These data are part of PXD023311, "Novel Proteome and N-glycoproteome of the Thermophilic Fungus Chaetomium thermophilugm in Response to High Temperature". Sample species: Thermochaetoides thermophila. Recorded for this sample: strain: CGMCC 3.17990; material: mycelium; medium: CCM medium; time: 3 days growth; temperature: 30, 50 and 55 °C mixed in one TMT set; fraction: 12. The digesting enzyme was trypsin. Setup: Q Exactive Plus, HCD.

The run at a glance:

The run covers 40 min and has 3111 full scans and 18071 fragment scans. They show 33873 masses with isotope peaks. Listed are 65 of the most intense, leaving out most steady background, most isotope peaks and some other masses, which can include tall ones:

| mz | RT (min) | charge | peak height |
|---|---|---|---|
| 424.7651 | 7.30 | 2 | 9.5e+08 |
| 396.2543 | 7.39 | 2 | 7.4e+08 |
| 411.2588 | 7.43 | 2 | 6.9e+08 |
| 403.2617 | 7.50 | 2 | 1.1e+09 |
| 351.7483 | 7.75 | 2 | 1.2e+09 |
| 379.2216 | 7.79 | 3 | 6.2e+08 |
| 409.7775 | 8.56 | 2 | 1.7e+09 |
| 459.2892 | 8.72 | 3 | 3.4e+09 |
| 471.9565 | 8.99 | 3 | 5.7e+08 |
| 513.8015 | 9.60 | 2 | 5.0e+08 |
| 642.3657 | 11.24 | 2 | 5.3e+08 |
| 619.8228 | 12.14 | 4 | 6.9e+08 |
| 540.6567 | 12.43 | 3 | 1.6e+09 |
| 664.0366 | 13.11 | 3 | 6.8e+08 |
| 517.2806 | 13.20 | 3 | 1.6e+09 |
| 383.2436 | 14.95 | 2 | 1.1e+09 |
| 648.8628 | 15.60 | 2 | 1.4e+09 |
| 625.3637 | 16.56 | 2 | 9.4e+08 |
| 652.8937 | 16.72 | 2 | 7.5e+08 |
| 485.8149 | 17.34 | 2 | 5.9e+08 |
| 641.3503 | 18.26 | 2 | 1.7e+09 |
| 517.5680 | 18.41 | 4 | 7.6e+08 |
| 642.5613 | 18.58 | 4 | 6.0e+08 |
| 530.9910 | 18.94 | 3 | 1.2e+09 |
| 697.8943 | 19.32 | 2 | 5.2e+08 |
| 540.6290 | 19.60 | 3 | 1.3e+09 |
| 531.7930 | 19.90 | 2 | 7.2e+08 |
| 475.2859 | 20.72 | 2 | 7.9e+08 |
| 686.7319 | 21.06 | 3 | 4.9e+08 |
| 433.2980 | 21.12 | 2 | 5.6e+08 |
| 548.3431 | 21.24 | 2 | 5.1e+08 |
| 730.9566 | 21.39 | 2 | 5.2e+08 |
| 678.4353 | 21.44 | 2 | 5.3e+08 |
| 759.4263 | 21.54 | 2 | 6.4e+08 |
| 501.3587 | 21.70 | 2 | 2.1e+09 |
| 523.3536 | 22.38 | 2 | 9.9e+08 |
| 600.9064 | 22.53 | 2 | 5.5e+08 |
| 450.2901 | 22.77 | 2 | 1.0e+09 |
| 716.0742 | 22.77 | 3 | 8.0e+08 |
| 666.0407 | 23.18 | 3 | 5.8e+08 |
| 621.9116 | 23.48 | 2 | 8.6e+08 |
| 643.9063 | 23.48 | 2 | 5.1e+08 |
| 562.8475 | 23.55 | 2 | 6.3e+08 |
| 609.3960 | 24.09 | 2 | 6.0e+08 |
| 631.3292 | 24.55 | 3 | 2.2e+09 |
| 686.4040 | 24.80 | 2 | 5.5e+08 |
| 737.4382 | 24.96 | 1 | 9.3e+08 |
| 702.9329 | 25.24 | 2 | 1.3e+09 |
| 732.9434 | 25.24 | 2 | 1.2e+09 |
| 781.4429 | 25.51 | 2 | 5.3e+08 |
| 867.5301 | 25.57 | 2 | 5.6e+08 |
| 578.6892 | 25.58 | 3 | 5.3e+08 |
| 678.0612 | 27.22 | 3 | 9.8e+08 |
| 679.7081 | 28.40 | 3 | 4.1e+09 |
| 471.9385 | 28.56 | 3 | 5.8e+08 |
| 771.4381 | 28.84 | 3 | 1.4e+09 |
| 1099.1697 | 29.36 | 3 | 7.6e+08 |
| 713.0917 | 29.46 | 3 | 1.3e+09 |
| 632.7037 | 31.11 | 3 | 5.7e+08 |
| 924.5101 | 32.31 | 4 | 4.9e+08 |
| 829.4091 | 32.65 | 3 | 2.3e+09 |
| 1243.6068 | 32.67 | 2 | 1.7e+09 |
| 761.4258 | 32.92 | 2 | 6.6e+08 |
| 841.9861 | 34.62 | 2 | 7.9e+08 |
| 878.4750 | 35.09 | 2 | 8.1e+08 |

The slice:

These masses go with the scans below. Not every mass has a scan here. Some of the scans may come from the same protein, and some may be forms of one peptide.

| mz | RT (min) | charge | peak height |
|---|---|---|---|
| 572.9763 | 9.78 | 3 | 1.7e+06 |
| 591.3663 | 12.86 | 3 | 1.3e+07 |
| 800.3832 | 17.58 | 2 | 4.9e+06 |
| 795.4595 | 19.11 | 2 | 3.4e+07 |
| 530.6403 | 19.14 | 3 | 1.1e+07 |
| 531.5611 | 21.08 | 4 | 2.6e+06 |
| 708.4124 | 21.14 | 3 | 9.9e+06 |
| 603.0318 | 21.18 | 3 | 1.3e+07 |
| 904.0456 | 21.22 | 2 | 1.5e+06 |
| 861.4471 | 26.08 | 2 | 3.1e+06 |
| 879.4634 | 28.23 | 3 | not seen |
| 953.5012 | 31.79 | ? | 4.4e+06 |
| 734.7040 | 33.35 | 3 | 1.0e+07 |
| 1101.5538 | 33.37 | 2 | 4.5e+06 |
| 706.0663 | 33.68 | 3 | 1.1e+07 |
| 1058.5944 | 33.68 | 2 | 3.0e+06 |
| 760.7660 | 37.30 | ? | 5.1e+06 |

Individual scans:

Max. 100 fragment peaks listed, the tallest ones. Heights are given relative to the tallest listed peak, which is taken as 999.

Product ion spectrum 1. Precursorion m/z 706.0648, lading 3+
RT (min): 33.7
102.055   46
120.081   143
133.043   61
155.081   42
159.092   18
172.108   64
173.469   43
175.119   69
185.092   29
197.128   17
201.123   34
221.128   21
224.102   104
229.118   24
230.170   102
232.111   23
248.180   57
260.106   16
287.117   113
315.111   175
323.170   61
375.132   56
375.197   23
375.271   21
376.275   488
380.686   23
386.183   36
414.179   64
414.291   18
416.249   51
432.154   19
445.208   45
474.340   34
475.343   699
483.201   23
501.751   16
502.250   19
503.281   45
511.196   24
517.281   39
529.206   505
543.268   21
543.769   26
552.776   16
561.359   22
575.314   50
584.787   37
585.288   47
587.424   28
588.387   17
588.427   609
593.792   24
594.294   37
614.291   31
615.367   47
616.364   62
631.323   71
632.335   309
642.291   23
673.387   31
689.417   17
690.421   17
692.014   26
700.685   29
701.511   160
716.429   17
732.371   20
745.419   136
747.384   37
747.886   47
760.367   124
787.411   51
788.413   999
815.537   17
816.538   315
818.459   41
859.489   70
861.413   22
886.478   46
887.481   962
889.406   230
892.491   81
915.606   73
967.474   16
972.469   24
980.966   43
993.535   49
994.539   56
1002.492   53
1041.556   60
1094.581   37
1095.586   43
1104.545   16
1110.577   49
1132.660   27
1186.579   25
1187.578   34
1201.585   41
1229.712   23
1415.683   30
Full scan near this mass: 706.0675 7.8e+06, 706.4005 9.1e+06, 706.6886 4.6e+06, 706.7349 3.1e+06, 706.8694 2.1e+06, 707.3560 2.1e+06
Possible peptides:
1. [TMT6plex]-WSLGDVPGC[Carbamidomethyl]VDILVK[TMT6plex]: near certain
Peak assignments:
133.043 C(cam) immonium
155.081 int. PG
159.092 W immonium
197.128 int. VP
201.123 int. SL
229.118 int. DI
230.170 cleaved tag
232.111 int. C[Carbamidomethyl]V-CO
260.106 int. C[Carbamidomethyl]V
315.111 int. PGC[Carbamidomethyl]
375.132 int. C[Carbamidomethyl]VD
376.275 y1
414.179 int. VPGC[Carbamidomethyl]
416.249 b1
432.154 int. GC[Carbamidomethyl]VD
475.343 y2
503.281 b2
529.206 int. PGC[Carbamidomethyl]VD
588.427 y3
616.364 b3
642.291 int. PGC[Carbamidomethyl]VDI
673.387 b4
701.511 y4
788.413 b5
816.538 y5
859.489 a6
887.481 b6
915.606 y6
1041.556 b8
1132.660 y8
1201.585 b9
1229.712 y9
1415.683 b11

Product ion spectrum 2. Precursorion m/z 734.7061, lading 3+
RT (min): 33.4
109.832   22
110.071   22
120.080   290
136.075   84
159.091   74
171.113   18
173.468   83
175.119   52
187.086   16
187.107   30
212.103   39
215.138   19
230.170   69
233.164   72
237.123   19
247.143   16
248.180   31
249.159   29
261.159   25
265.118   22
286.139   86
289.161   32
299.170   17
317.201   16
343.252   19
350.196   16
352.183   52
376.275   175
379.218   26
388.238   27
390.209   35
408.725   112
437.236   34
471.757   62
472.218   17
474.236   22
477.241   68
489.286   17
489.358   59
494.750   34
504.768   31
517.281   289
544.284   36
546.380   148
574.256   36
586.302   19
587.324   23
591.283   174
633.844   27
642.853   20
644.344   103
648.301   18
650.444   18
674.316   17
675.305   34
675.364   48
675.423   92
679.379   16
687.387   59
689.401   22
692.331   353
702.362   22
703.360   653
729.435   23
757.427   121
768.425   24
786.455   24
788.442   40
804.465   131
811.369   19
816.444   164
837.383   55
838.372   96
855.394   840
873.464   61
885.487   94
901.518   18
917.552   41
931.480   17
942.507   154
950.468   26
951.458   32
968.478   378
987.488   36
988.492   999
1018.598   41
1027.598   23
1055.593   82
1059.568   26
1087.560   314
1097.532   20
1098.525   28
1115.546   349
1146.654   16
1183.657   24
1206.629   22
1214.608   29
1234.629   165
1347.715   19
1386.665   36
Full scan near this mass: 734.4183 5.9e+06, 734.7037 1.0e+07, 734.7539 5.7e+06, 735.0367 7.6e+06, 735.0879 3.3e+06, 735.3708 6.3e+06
Possible peptides:
1. [TMT6plex]-SAEWLGDVFIYTNSTNR: near certain
Peak assignments:
120.080 F immonium
136.075 Y immonium
159.091 W immonium
171.113 int. LG
175.119 y1
230.170 cleaved tag
233.164 int. FI-CO
237.123 int. YT-CO
247.143 int. VF
261.159 int. FI
265.118 int. YT
286.139 int. LGD
289.161 y2
317.201 b1
388.238 b2
390.209 y3
472.218 int. WLGD
477.241 y4
489.286 a3
517.281 b3
574.256 y5-NH3
591.283 y5
674.316 y6-H2O
675.305 y6-NH3
675.364 a4
692.331 y6
703.360 b4
816.444 b5
837.383 y7-H2O
838.372 y7-NH3
855.394 y7
873.464 b6
950.468 y8-H2O
951.458 y8-NH3
968.478 y8
988.492 b7
1059.568 a8
1087.560 b8
1097.532 y9-H2O
1098.525 y9-NH3
1115.546 y9
1206.629 a9
1214.608 y10
1234.629 b9
1347.715 b10
1386.665 y12

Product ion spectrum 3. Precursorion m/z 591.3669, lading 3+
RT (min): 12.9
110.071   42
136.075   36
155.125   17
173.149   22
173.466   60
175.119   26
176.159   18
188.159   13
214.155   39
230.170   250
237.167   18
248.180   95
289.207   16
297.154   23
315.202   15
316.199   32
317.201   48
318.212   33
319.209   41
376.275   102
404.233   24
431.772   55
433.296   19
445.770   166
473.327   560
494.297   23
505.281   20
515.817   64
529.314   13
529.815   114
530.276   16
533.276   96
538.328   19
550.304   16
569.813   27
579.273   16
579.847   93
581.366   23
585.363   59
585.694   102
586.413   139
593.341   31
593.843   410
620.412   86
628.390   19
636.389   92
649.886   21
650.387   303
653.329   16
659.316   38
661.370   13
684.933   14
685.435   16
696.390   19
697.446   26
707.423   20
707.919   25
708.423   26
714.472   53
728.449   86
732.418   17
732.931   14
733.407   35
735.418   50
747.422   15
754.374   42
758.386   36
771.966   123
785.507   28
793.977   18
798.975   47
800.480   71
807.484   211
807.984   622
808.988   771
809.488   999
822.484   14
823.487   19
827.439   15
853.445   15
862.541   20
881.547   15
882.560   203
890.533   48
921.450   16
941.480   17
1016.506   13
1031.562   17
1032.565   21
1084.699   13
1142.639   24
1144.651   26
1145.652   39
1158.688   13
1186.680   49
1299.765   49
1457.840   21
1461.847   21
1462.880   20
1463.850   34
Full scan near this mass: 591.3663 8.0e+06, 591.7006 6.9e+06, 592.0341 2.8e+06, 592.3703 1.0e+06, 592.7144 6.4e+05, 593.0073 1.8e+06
Possible peptides:
1. [TMT6plex]-SSEK[TMT6plex]PAQLPK[TMT6plex]: near certain
Peak assignments:
230.170 cleaved tag
237.167 y2²⁺
289.207 a1
297.154 int. PAQ
317.201 b1
376.275 y1
404.233 b2
445.770 b4²⁺
473.327 y2
494.297 b5²⁺
505.281 a3
529.815 b6²⁺
533.276 b3
585.363 precursor-H2O³⁺
585.694 precursor-NH3³⁺
586.413 y3
593.843 b7²⁺
620.412 y7²⁺
650.387 b8²⁺
684.933 y8²⁺
685.435 y8²⁺ M+1
697.446 y4-NH3
714.472 y4
728.449 y9²⁺
785.507 y5
862.541 a4
882.560 y6
890.533 b4
1158.688 a7
1186.680 b7
1299.765 b8

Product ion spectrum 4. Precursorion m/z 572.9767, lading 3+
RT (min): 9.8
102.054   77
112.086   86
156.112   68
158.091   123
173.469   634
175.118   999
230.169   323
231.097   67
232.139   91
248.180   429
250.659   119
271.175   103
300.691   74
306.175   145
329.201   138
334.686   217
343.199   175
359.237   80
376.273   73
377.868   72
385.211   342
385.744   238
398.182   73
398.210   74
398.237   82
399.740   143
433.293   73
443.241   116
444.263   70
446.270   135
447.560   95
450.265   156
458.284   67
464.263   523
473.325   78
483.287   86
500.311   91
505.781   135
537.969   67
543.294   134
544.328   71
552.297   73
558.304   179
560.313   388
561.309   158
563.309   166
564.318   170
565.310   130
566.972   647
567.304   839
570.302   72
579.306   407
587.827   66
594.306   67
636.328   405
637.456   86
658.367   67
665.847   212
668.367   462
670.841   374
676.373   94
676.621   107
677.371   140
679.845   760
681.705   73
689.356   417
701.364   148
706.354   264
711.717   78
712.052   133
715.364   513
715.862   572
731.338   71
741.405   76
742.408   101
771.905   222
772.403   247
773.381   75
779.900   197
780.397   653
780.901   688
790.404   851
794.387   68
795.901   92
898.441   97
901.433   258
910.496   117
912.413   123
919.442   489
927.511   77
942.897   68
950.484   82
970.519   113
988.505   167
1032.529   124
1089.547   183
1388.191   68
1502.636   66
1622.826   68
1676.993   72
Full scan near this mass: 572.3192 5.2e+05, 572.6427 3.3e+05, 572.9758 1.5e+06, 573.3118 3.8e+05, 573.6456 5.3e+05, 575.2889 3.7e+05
Possible peptides:
1. [TMT6plex]-RNQGLETENSALR: near certain
Peak assignments:
102.054 E immonium
112.086 R-NH3 immonium
158.091 y1-NH3
175.118 y1
230.169 cleaved tag
231.097 int. ET
250.659 b2²⁺
271.175 y2-NH3
306.175 b3-NH3²⁺
334.686 b4-NH3²⁺
343.199 b4²⁺
359.237 y3
399.740 b5²⁺
446.270 y4
464.263 b6²⁺
483.287 b2-NH3
500.311 b2
505.781 b7-H2O²⁺
560.313 y5
566.972 precursor-H2O³⁺
567.304 precursor-NH3³⁺
570.302 b8-H2O²⁺
579.306 b8²⁺
636.328 b9²⁺
668.367 b4-NH3
670.841 b10-H2O²⁺
679.845 b10²⁺
689.356 y6
706.354 b11-H2O²⁺
715.364 b11²⁺
715.862 b11²⁺ M+1
771.905 b12²⁺
772.403 b12²⁺ M+1
773.381 y7-NH3
790.404 y7
901.433 y8-H2O
910.496 b6-NH3
919.442 y8
927.511 b6
1032.529 y9
1089.547 y10

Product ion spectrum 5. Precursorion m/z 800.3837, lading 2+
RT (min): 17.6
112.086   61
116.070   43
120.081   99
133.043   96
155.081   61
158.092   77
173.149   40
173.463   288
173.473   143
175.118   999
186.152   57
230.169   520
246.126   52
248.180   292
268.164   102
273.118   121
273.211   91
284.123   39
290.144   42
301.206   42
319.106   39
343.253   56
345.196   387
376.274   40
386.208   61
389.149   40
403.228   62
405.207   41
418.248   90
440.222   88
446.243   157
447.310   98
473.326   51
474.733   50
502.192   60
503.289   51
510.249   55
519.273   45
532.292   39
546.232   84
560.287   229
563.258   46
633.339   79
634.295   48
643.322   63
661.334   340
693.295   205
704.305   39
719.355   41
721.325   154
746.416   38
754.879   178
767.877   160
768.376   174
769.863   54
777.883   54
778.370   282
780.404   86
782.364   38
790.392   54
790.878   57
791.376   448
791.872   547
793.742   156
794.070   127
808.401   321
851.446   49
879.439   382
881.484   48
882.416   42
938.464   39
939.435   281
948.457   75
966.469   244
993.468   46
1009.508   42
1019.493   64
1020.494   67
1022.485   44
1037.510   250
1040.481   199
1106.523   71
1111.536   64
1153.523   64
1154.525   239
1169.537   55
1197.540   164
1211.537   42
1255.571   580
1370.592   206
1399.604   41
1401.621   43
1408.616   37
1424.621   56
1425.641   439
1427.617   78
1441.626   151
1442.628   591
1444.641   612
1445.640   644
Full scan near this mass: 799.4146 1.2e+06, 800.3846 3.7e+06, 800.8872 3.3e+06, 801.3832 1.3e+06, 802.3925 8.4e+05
Possible peptides:
1. [TMT6plex]-DTNTFASAC[Carbamidomethyl]LDR: near certain
Peak assignments:
112.086 R-NH3 immonium
120.081 F immonium
133.043 C(cam) immonium
158.092 y1-NH3
175.118 y1
230.169 cleaved tag
273.118 y2-NH3
290.144 y2
319.106 int. SAC[Carbamidomethyl]
345.196 b1
389.149 int. C[Carbamidomethyl]LD
403.228 y3
418.248 a2
446.243 b2
532.292 a3
546.232 y4-NH3
560.287 b3
563.258 y4
633.339 a4
634.295 y5
643.322 b4-H2O
661.334 b4
704.305 y6-NH3
721.325 y6
780.404 a5
790.392 b5-H2O
791.376 precursor-H2O²⁺
791.872 precursor-NH3²⁺
808.401 b5
851.446 a6
879.439 b6
939.435 y8
948.457 b7-H2O
966.469 b7
1009.508 a8
1019.493 b8-H2O
1020.494 b8-H2O M+1
1037.510 b8
1040.481 y9
1154.525 y10
1169.537 a9
1197.540 b9
1255.571 y11
1408.616 b11-NH3
1425.641 b11

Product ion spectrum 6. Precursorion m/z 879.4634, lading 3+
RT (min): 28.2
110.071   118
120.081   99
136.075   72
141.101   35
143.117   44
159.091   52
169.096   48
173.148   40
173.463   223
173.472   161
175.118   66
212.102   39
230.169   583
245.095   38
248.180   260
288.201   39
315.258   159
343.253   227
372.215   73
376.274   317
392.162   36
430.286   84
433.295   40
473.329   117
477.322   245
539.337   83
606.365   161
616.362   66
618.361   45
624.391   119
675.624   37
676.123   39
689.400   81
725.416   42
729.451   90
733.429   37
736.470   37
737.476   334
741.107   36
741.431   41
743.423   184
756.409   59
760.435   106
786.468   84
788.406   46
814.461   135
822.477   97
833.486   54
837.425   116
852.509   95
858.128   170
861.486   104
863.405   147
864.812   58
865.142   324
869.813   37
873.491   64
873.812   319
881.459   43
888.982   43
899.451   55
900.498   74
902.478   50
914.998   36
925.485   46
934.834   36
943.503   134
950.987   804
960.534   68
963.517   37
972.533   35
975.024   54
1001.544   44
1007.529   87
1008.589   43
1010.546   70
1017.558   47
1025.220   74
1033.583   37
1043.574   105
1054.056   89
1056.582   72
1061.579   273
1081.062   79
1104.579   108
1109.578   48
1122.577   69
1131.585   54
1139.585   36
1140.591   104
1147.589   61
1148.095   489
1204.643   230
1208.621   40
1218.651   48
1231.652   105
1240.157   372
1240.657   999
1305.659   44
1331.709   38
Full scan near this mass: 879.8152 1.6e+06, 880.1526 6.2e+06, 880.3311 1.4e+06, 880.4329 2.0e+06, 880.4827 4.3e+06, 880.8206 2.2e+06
Possible peptides:
1. [TMT6plex]-IWSLGSSTPM[Oxidation]FQLEAHETK[TMT6plex]: near certain
Peak assignments:
110.071 H immonium
120.081 F immonium
159.091 W immonium
230.169 cleaved tag
315.258 a1
343.253 b1
372.215 y4²⁺
376.274 y1
392.162 int. PM[Oxidation]F
477.322 y2
606.365 y3
616.362 b3
725.416 y4-H2O
729.451 b4
743.423 y4
756.409 y11-CH4SO²⁺
786.468 b5
788.406 y11²⁺
814.461 y5
858.128 precursor-CH4SO³⁺
873.491 b6
925.485 y6-H2O
943.503 y6
960.534 b7
1033.583 a8
1043.574 b8-H2O
1056.582 y7
1061.579 b8
1305.659 b10
1331.709 y9

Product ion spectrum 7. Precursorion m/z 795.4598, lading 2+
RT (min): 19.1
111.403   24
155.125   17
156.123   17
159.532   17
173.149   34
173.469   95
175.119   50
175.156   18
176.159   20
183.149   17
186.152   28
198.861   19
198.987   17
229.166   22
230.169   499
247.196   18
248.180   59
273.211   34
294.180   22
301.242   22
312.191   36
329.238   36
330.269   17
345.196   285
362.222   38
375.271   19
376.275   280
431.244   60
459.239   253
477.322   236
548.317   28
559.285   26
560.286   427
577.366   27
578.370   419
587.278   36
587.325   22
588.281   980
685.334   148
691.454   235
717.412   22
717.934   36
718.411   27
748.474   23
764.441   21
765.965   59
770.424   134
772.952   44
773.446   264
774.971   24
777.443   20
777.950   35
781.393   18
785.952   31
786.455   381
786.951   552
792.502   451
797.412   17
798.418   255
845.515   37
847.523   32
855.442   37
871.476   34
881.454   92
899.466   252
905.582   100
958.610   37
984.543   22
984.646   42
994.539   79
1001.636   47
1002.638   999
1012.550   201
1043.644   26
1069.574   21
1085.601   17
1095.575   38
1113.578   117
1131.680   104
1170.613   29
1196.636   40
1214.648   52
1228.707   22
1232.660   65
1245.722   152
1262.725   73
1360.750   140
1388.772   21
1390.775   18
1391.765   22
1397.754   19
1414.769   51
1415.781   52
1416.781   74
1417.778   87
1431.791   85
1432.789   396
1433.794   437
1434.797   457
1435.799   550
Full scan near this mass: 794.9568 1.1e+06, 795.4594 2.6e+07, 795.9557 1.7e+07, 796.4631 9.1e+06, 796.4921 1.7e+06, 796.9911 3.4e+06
Possible peptides:
1. [TMT6plex]-DNEPITLTTK[TMT6plex]: near certain
Peak assignments:
230.169 cleaved tag
294.180 int. PIT-H2O
312.191 int. PIT
345.196 b1
376.275 y1
431.244 a2
459.239 b2
477.322 y2
560.286 a3
578.370 y3
588.281 b3
685.334 b4
691.454 y4
770.424 a5
781.393 b5-NH3
786.455 precursor-H2O²⁺
786.951 precursor-NH3²⁺
792.502 y5
798.418 b5
881.454 b6-H2O
899.466 b6
905.582 y6
994.539 b7-H2O
1002.638 y7
1012.550 b7
1131.680 y8
1196.636 b9-H2O
1214.648 b9
1228.707 y9-NH3
1245.722 y9

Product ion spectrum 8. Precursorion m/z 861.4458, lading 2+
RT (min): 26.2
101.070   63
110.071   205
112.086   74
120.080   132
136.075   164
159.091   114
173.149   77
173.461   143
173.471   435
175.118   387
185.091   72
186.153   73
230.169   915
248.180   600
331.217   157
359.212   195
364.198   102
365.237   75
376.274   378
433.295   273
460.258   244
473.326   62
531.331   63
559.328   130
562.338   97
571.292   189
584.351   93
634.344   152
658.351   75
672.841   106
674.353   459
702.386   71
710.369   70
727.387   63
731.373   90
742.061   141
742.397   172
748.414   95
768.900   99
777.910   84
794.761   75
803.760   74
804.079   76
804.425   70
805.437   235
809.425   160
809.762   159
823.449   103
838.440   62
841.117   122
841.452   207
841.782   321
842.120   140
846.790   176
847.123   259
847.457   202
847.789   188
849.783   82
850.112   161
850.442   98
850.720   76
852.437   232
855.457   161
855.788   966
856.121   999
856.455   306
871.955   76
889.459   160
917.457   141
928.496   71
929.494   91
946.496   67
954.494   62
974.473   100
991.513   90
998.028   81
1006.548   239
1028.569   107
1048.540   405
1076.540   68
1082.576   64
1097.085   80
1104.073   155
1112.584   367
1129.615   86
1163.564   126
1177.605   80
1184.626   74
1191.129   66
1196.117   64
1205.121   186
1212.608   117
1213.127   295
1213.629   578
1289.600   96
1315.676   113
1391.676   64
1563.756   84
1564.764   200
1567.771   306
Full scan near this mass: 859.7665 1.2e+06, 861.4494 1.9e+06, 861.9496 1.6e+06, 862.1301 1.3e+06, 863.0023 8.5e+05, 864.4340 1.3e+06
Possible peptides:
1. [TMT6plex]-TEVDGWGWEGK[TMT6plex]: near certain
Peak assignments:
159.091 W immonium
230.169 cleaved tag
331.217 b1
376.274 y1
433.295 y2
460.258 b2
531.331 a3
559.328 b3
562.338 y3
674.353 b4
731.373 b5
748.414 y4
805.437 y5
852.437 precursor-H2O²⁺
889.459 a6
917.457 b6
974.473 b7
991.513 y6
1048.540 y7
1163.564 y8
1289.600 b9
1391.676 y10

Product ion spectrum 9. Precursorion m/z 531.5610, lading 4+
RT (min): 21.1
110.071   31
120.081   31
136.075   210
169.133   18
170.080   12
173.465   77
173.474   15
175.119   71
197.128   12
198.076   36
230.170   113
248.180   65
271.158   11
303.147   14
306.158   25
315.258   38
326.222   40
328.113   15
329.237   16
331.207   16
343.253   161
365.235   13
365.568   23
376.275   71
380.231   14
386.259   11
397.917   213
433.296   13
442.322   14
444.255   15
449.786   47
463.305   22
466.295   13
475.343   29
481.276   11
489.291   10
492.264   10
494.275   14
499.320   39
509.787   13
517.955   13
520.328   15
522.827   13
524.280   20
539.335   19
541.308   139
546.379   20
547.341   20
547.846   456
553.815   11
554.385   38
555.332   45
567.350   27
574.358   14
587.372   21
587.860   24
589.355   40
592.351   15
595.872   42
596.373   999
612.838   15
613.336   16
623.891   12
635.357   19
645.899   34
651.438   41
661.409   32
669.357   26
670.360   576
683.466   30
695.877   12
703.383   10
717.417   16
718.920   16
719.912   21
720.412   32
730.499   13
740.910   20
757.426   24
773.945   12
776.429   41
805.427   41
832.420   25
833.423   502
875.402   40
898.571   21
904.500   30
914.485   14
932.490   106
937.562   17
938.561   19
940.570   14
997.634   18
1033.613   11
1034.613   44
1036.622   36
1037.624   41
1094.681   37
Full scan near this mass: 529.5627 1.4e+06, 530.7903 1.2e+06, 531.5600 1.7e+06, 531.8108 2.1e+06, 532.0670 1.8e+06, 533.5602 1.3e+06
Possible peptides:
1. [TMT6plex]-IPDDYVPPVK[TMT6plex]PPTAR: near certain
Peak assignments:
136.075 Y immonium
169.133 int. VP-CO
175.119 y1
197.128 int. VP
230.170 cleaved tag
271.158 y5²⁺
315.258 a1
328.113 int. PDD
343.253 b1
365.568 y8³⁺
397.917 y9³⁺
444.255 y4
449.786 y6²⁺
499.320 y7²⁺
524.280 y5-NH3
539.335 y8-NH3²⁺
541.308 y5
547.846 y8²⁺
554.385 int. PVK[TMT6plex]
555.332 b3
587.372 y9-H2O²⁺
587.860 y9-NH3²⁺
596.373 y9²⁺
651.438 int. PPVK[TMT6plex]
670.360 b4
718.920 y11-NH3²⁺
805.427 a5
833.423 b5
898.571 y6
904.500 a6
914.485 b6-H2O
932.490 b6
997.634 y7
1094.681 y8

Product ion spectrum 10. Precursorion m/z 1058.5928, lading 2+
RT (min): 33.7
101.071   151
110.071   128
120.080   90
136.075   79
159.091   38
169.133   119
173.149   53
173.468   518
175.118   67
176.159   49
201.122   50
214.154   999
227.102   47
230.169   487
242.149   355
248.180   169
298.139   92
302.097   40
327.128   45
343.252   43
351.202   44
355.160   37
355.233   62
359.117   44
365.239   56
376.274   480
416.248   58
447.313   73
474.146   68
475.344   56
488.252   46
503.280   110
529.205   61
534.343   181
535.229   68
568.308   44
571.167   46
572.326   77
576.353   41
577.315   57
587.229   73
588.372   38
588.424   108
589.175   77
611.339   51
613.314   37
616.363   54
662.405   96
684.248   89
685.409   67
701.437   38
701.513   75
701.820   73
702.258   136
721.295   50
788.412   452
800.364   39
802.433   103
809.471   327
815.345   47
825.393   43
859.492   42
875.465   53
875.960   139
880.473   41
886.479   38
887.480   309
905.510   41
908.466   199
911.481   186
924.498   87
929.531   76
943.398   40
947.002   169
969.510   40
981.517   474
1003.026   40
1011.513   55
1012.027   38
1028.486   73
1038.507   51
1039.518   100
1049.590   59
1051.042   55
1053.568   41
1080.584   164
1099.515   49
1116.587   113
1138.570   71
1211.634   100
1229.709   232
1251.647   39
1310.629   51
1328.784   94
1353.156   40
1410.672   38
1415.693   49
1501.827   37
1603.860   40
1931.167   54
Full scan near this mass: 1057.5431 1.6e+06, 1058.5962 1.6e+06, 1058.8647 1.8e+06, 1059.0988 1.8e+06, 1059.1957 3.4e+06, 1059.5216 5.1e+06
The same neutral mass as scan 1, in a different charge state and at about the same time. The peaks in common include scan 1's b5, b6, b11, y1, y2, y3, y4 and y9.
Possible peptides:
1. [TMT6plex]-WSLGDVPGC[Carbamidomethyl]VDILVK[TMT6plex]: near certain
Peak assignments:
159.091 W immonium
230.169 cleaved tag
376.274 y1
416.248 b1
475.344 y2
503.280 b2
529.205 int. PGC[Carbamidomethyl]VD
588.372 a3
588.424 y3
616.363 b3
701.513 y4
788.412 b5
887.480 b6
1049.590 precursor-H2O²⁺
1229.709 y9
1328.784 y10
1415.693 b11

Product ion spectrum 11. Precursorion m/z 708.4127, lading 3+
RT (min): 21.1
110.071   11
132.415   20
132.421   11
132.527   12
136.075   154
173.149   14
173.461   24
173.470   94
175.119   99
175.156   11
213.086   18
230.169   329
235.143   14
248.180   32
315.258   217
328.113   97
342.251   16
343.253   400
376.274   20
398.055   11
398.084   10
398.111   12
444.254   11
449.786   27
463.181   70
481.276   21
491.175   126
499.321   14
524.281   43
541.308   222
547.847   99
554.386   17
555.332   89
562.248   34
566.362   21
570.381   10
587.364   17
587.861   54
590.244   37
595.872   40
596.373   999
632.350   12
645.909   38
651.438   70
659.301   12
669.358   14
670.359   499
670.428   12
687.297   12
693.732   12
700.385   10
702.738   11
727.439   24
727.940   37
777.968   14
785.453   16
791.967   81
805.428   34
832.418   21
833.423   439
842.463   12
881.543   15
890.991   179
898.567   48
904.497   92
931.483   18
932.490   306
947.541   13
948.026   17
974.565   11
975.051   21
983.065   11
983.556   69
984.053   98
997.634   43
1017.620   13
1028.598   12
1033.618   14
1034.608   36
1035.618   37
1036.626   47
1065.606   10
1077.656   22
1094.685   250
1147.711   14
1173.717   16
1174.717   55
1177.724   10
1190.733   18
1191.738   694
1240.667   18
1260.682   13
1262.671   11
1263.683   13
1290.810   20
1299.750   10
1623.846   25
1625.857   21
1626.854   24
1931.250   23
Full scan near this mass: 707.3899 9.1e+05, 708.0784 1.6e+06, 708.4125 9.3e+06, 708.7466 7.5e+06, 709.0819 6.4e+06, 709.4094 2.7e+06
The same neutral mass as scan 9, in a different charge state and at about the same time. Shared peaks include scan 9's y5, y6, y6²⁺, y7, y7²⁺, y8, y8²⁺ and y9²⁺.
Possible peptides:
1. [TMT6plex]-IPDDYVPPVK[TMT6plex]PPTAR: near certain
Peak assignments:
136.075 Y immonium
175.119 y1
213.086 int. PD
230.169 cleaved tag
315.258 a1
328.113 int. PDD
343.253 b1
444.254 y4
449.786 y6²⁺
491.175 int. PDDY
499.321 y7²⁺
524.281 y5-NH3
541.308 y5
547.847 y8²⁺
554.386 int. PVK[TMT6plex]
555.332 b3
587.364 y9-H2O²⁺
587.861 y9-NH3²⁺
590.244 int. PDDYV
596.373 y9²⁺
645.909 y10²⁺
651.438 int. PPVK[TMT6plex]
670.359 b4
687.297 int. PDDYVP
702.738 precursor-NH3³⁺
727.439 y11²⁺
727.940 y11²⁺ M+1
791.967 b10²⁺
805.428 a5
833.423 b5
842.463 y13²⁺
881.543 y6-NH3
890.991 y14²⁺
898.567 y6
904.497 a6
932.490 b6
975.051 b14²⁺
997.634 y7
1077.656 y8-NH3
1094.685 y8
1173.717 y9-H2O
1174.717 y9-NH3
1191.738 y9
1290.810 y10

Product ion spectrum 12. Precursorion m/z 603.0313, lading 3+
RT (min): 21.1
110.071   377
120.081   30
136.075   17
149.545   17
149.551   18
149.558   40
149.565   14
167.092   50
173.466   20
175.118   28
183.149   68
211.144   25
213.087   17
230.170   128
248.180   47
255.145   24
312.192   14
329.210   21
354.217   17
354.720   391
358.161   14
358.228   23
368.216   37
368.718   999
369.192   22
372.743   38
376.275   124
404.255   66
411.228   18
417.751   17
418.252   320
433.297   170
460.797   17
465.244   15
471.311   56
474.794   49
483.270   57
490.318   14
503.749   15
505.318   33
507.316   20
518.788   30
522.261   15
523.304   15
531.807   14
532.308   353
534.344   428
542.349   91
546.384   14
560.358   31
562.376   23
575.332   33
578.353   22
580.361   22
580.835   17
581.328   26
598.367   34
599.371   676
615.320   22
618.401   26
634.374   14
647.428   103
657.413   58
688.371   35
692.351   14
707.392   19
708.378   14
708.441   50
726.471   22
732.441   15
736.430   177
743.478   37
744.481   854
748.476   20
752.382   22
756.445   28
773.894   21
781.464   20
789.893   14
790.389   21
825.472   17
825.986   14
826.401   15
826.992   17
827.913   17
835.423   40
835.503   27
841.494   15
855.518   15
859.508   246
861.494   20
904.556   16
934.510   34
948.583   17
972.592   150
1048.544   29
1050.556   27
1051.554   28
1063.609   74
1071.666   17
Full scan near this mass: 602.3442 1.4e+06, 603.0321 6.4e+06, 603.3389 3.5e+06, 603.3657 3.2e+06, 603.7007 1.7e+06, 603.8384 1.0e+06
Possible peptides:
1. [TMT6plex]-GALAGHVIDPITGK[TMT6plex]: near certain
Peak assignments:
110.071 H immonium
183.149 int. PI-CO
211.144 int. PI
213.087 int. DP
230.170 cleaved tag
312.192 int. PIT
358.228 b2
368.718 b6²⁺
372.743 y5²⁺
376.275 y1
418.252 b7²⁺
433.297 y2
465.244 int. HVID
471.311 b3
474.794 b8²⁺
523.304 b9-H2O²⁺
532.308 b9²⁺
534.344 y3
542.349 b4
580.835 b10²⁺
599.371 b5
647.428 y4
726.471 y5-H2O
736.430 b6
744.481 y5
835.503 b7
841.494 y6-H2O
859.508 y6
948.583 b8
972.592 y7
1063.609 b9
1071.666 y8

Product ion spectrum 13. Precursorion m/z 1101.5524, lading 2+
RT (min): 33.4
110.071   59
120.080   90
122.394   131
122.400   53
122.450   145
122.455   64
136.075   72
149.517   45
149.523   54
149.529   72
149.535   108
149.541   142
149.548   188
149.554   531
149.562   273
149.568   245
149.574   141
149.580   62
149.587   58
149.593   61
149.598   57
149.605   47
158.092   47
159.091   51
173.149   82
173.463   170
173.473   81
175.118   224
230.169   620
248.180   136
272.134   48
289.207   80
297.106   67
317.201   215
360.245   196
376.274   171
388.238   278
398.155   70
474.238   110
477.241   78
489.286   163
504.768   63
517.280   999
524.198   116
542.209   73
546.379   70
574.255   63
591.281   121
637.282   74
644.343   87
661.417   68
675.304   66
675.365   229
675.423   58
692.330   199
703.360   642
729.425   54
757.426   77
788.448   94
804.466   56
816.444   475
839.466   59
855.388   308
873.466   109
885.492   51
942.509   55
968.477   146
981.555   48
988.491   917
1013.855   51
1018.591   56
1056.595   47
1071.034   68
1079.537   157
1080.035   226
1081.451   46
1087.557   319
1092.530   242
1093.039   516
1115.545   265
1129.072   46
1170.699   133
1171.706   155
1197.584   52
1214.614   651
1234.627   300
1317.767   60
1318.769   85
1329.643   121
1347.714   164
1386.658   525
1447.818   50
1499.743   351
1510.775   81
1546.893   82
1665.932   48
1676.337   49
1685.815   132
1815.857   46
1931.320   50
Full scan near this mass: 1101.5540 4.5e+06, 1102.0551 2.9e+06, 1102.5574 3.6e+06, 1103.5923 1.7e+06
Same neutral mass as scan 2, in a different charge state and at about the same time. The peaks in common include that scan's y4, y5, y6, y7, y8, y9, y10 and y12.
Possible peptides:
1. [TMT6plex]-SAEWLGDVFIYTNSTNR: near certain
Peak assignments:
120.080 F immonium
136.075 Y immonium
158.092 y1-NH3
159.091 W immonium
175.118 y1
230.169 cleaved tag
272.134 y2-NH3
289.207 a1
317.201 b1
360.245 a2
388.238 b2
477.241 y4
489.286 a3
517.280 b3
574.255 y5-NH3
591.281 y5
675.304 y6-NH3
675.365 a4
692.330 y6
703.360 b4
788.448 a5
816.444 b5
855.388 y7
873.466 b6
968.477 y8
988.491 b7
1087.557 b8
1093.039 precursor-NH3²⁺
1115.545 y9
1197.584 y10-NH3
1214.614 y10
1234.627 b9
1329.643 y11
1347.714 b10
1386.658 y12
1499.743 y13
1510.775 b11
1685.815 y14

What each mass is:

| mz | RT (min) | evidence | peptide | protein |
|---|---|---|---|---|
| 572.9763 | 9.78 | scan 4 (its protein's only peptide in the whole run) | [TMT6plex]-RNQGLETENSALR | BHLH domain-containing protein (G0S0U6) (rests on one peptide) |
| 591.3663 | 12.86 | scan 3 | [TMT6plex]-SSEK[TMT6plex]PAQLPK[TMT6plex] | 3-keto-steroid reductase (G0SA28) |
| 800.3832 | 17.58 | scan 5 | [TMT6plex]-DTNTFASAC[Carbamidomethyl]LDR | Coatomer subunit beta' (G0S7Y9) |
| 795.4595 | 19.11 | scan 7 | [TMT6plex]-DNEPITLTTK[TMT6plex] | Coatomer subunit beta' (G0S7Y9) |
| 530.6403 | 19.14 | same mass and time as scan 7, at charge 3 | [TMT6plex]-DNEPITLTTK[TMT6plex] | Coatomer subunit beta' (G0S7Y9) |
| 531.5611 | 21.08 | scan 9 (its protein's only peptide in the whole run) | [TMT6plex]-IPDDYVPPVK[TMT6plex]PPTAR | Ribosomal protein (G0S6G0) (rests on one peptide) |
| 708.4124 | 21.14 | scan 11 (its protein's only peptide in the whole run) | [TMT6plex]-IPDDYVPPVK[TMT6plex]PPTAR | Ribosomal protein (G0S6G0) (rests on one peptide) |
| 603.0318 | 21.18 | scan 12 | [TMT6plex]-GALAGHVIDPITGK[TMT6plex] | 3-keto-steroid reductase (G0SA28) |
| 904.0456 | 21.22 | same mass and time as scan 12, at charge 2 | [TMT6plex]-GALAGHVIDPITGK[TMT6plex] | 3-keto-steroid reductase (G0SA28) |
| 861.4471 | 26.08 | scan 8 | [TMT6plex]-TEVDGWGWEGK[TMT6plex] | 3-keto-steroid reductase (G0SA28) |
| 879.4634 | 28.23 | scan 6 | [TMT6plex]-IWSLGSSTPM[Oxidation]FQLEAHETK[TMT6plex] | Coatomer subunit beta' (G0S7Y9) |
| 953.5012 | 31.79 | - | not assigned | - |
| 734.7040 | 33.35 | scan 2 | [TMT6plex]-SAEWLGDVFIYTNSTNR | Coatomer subunit beta' (G0S7Y9) |
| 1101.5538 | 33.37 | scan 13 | [TMT6plex]-SAEWLGDVFIYTNSTNR | Coatomer subunit beta' (G0S7Y9) |
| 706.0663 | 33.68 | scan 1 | [TMT6plex]-WSLGDVPGC[Carbamidomethyl]VDILVK[TMT6plex] | Coatomer subunit beta' (G0S7Y9) |
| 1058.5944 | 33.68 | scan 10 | [TMT6plex]-WSLGDVPGC[Carbamidomethyl]VDILVK[TMT6plex] | Coatomer subunit beta' (G0S7Y9) |
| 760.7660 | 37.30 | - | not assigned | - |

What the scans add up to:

- Scans 1, 2, 5, 6, 7, 10 and 13: 5 peptides of Coatomer subunit beta' (CTHT_0037490, G0S7Y9, Chaetomium thermophilum). These scans cover residues 152-163, 167-185, 334-343, 525-541 and 732-746 of its 833 residues.
- Scans 3, 8 and 12: 3 peptides of 3-keto-steroid reductase (CTHT_0040790, G0SA28, Chaetomium thermophilum). These scans cover residues 154-167, 281-290 and 376-386 of its 450 residues.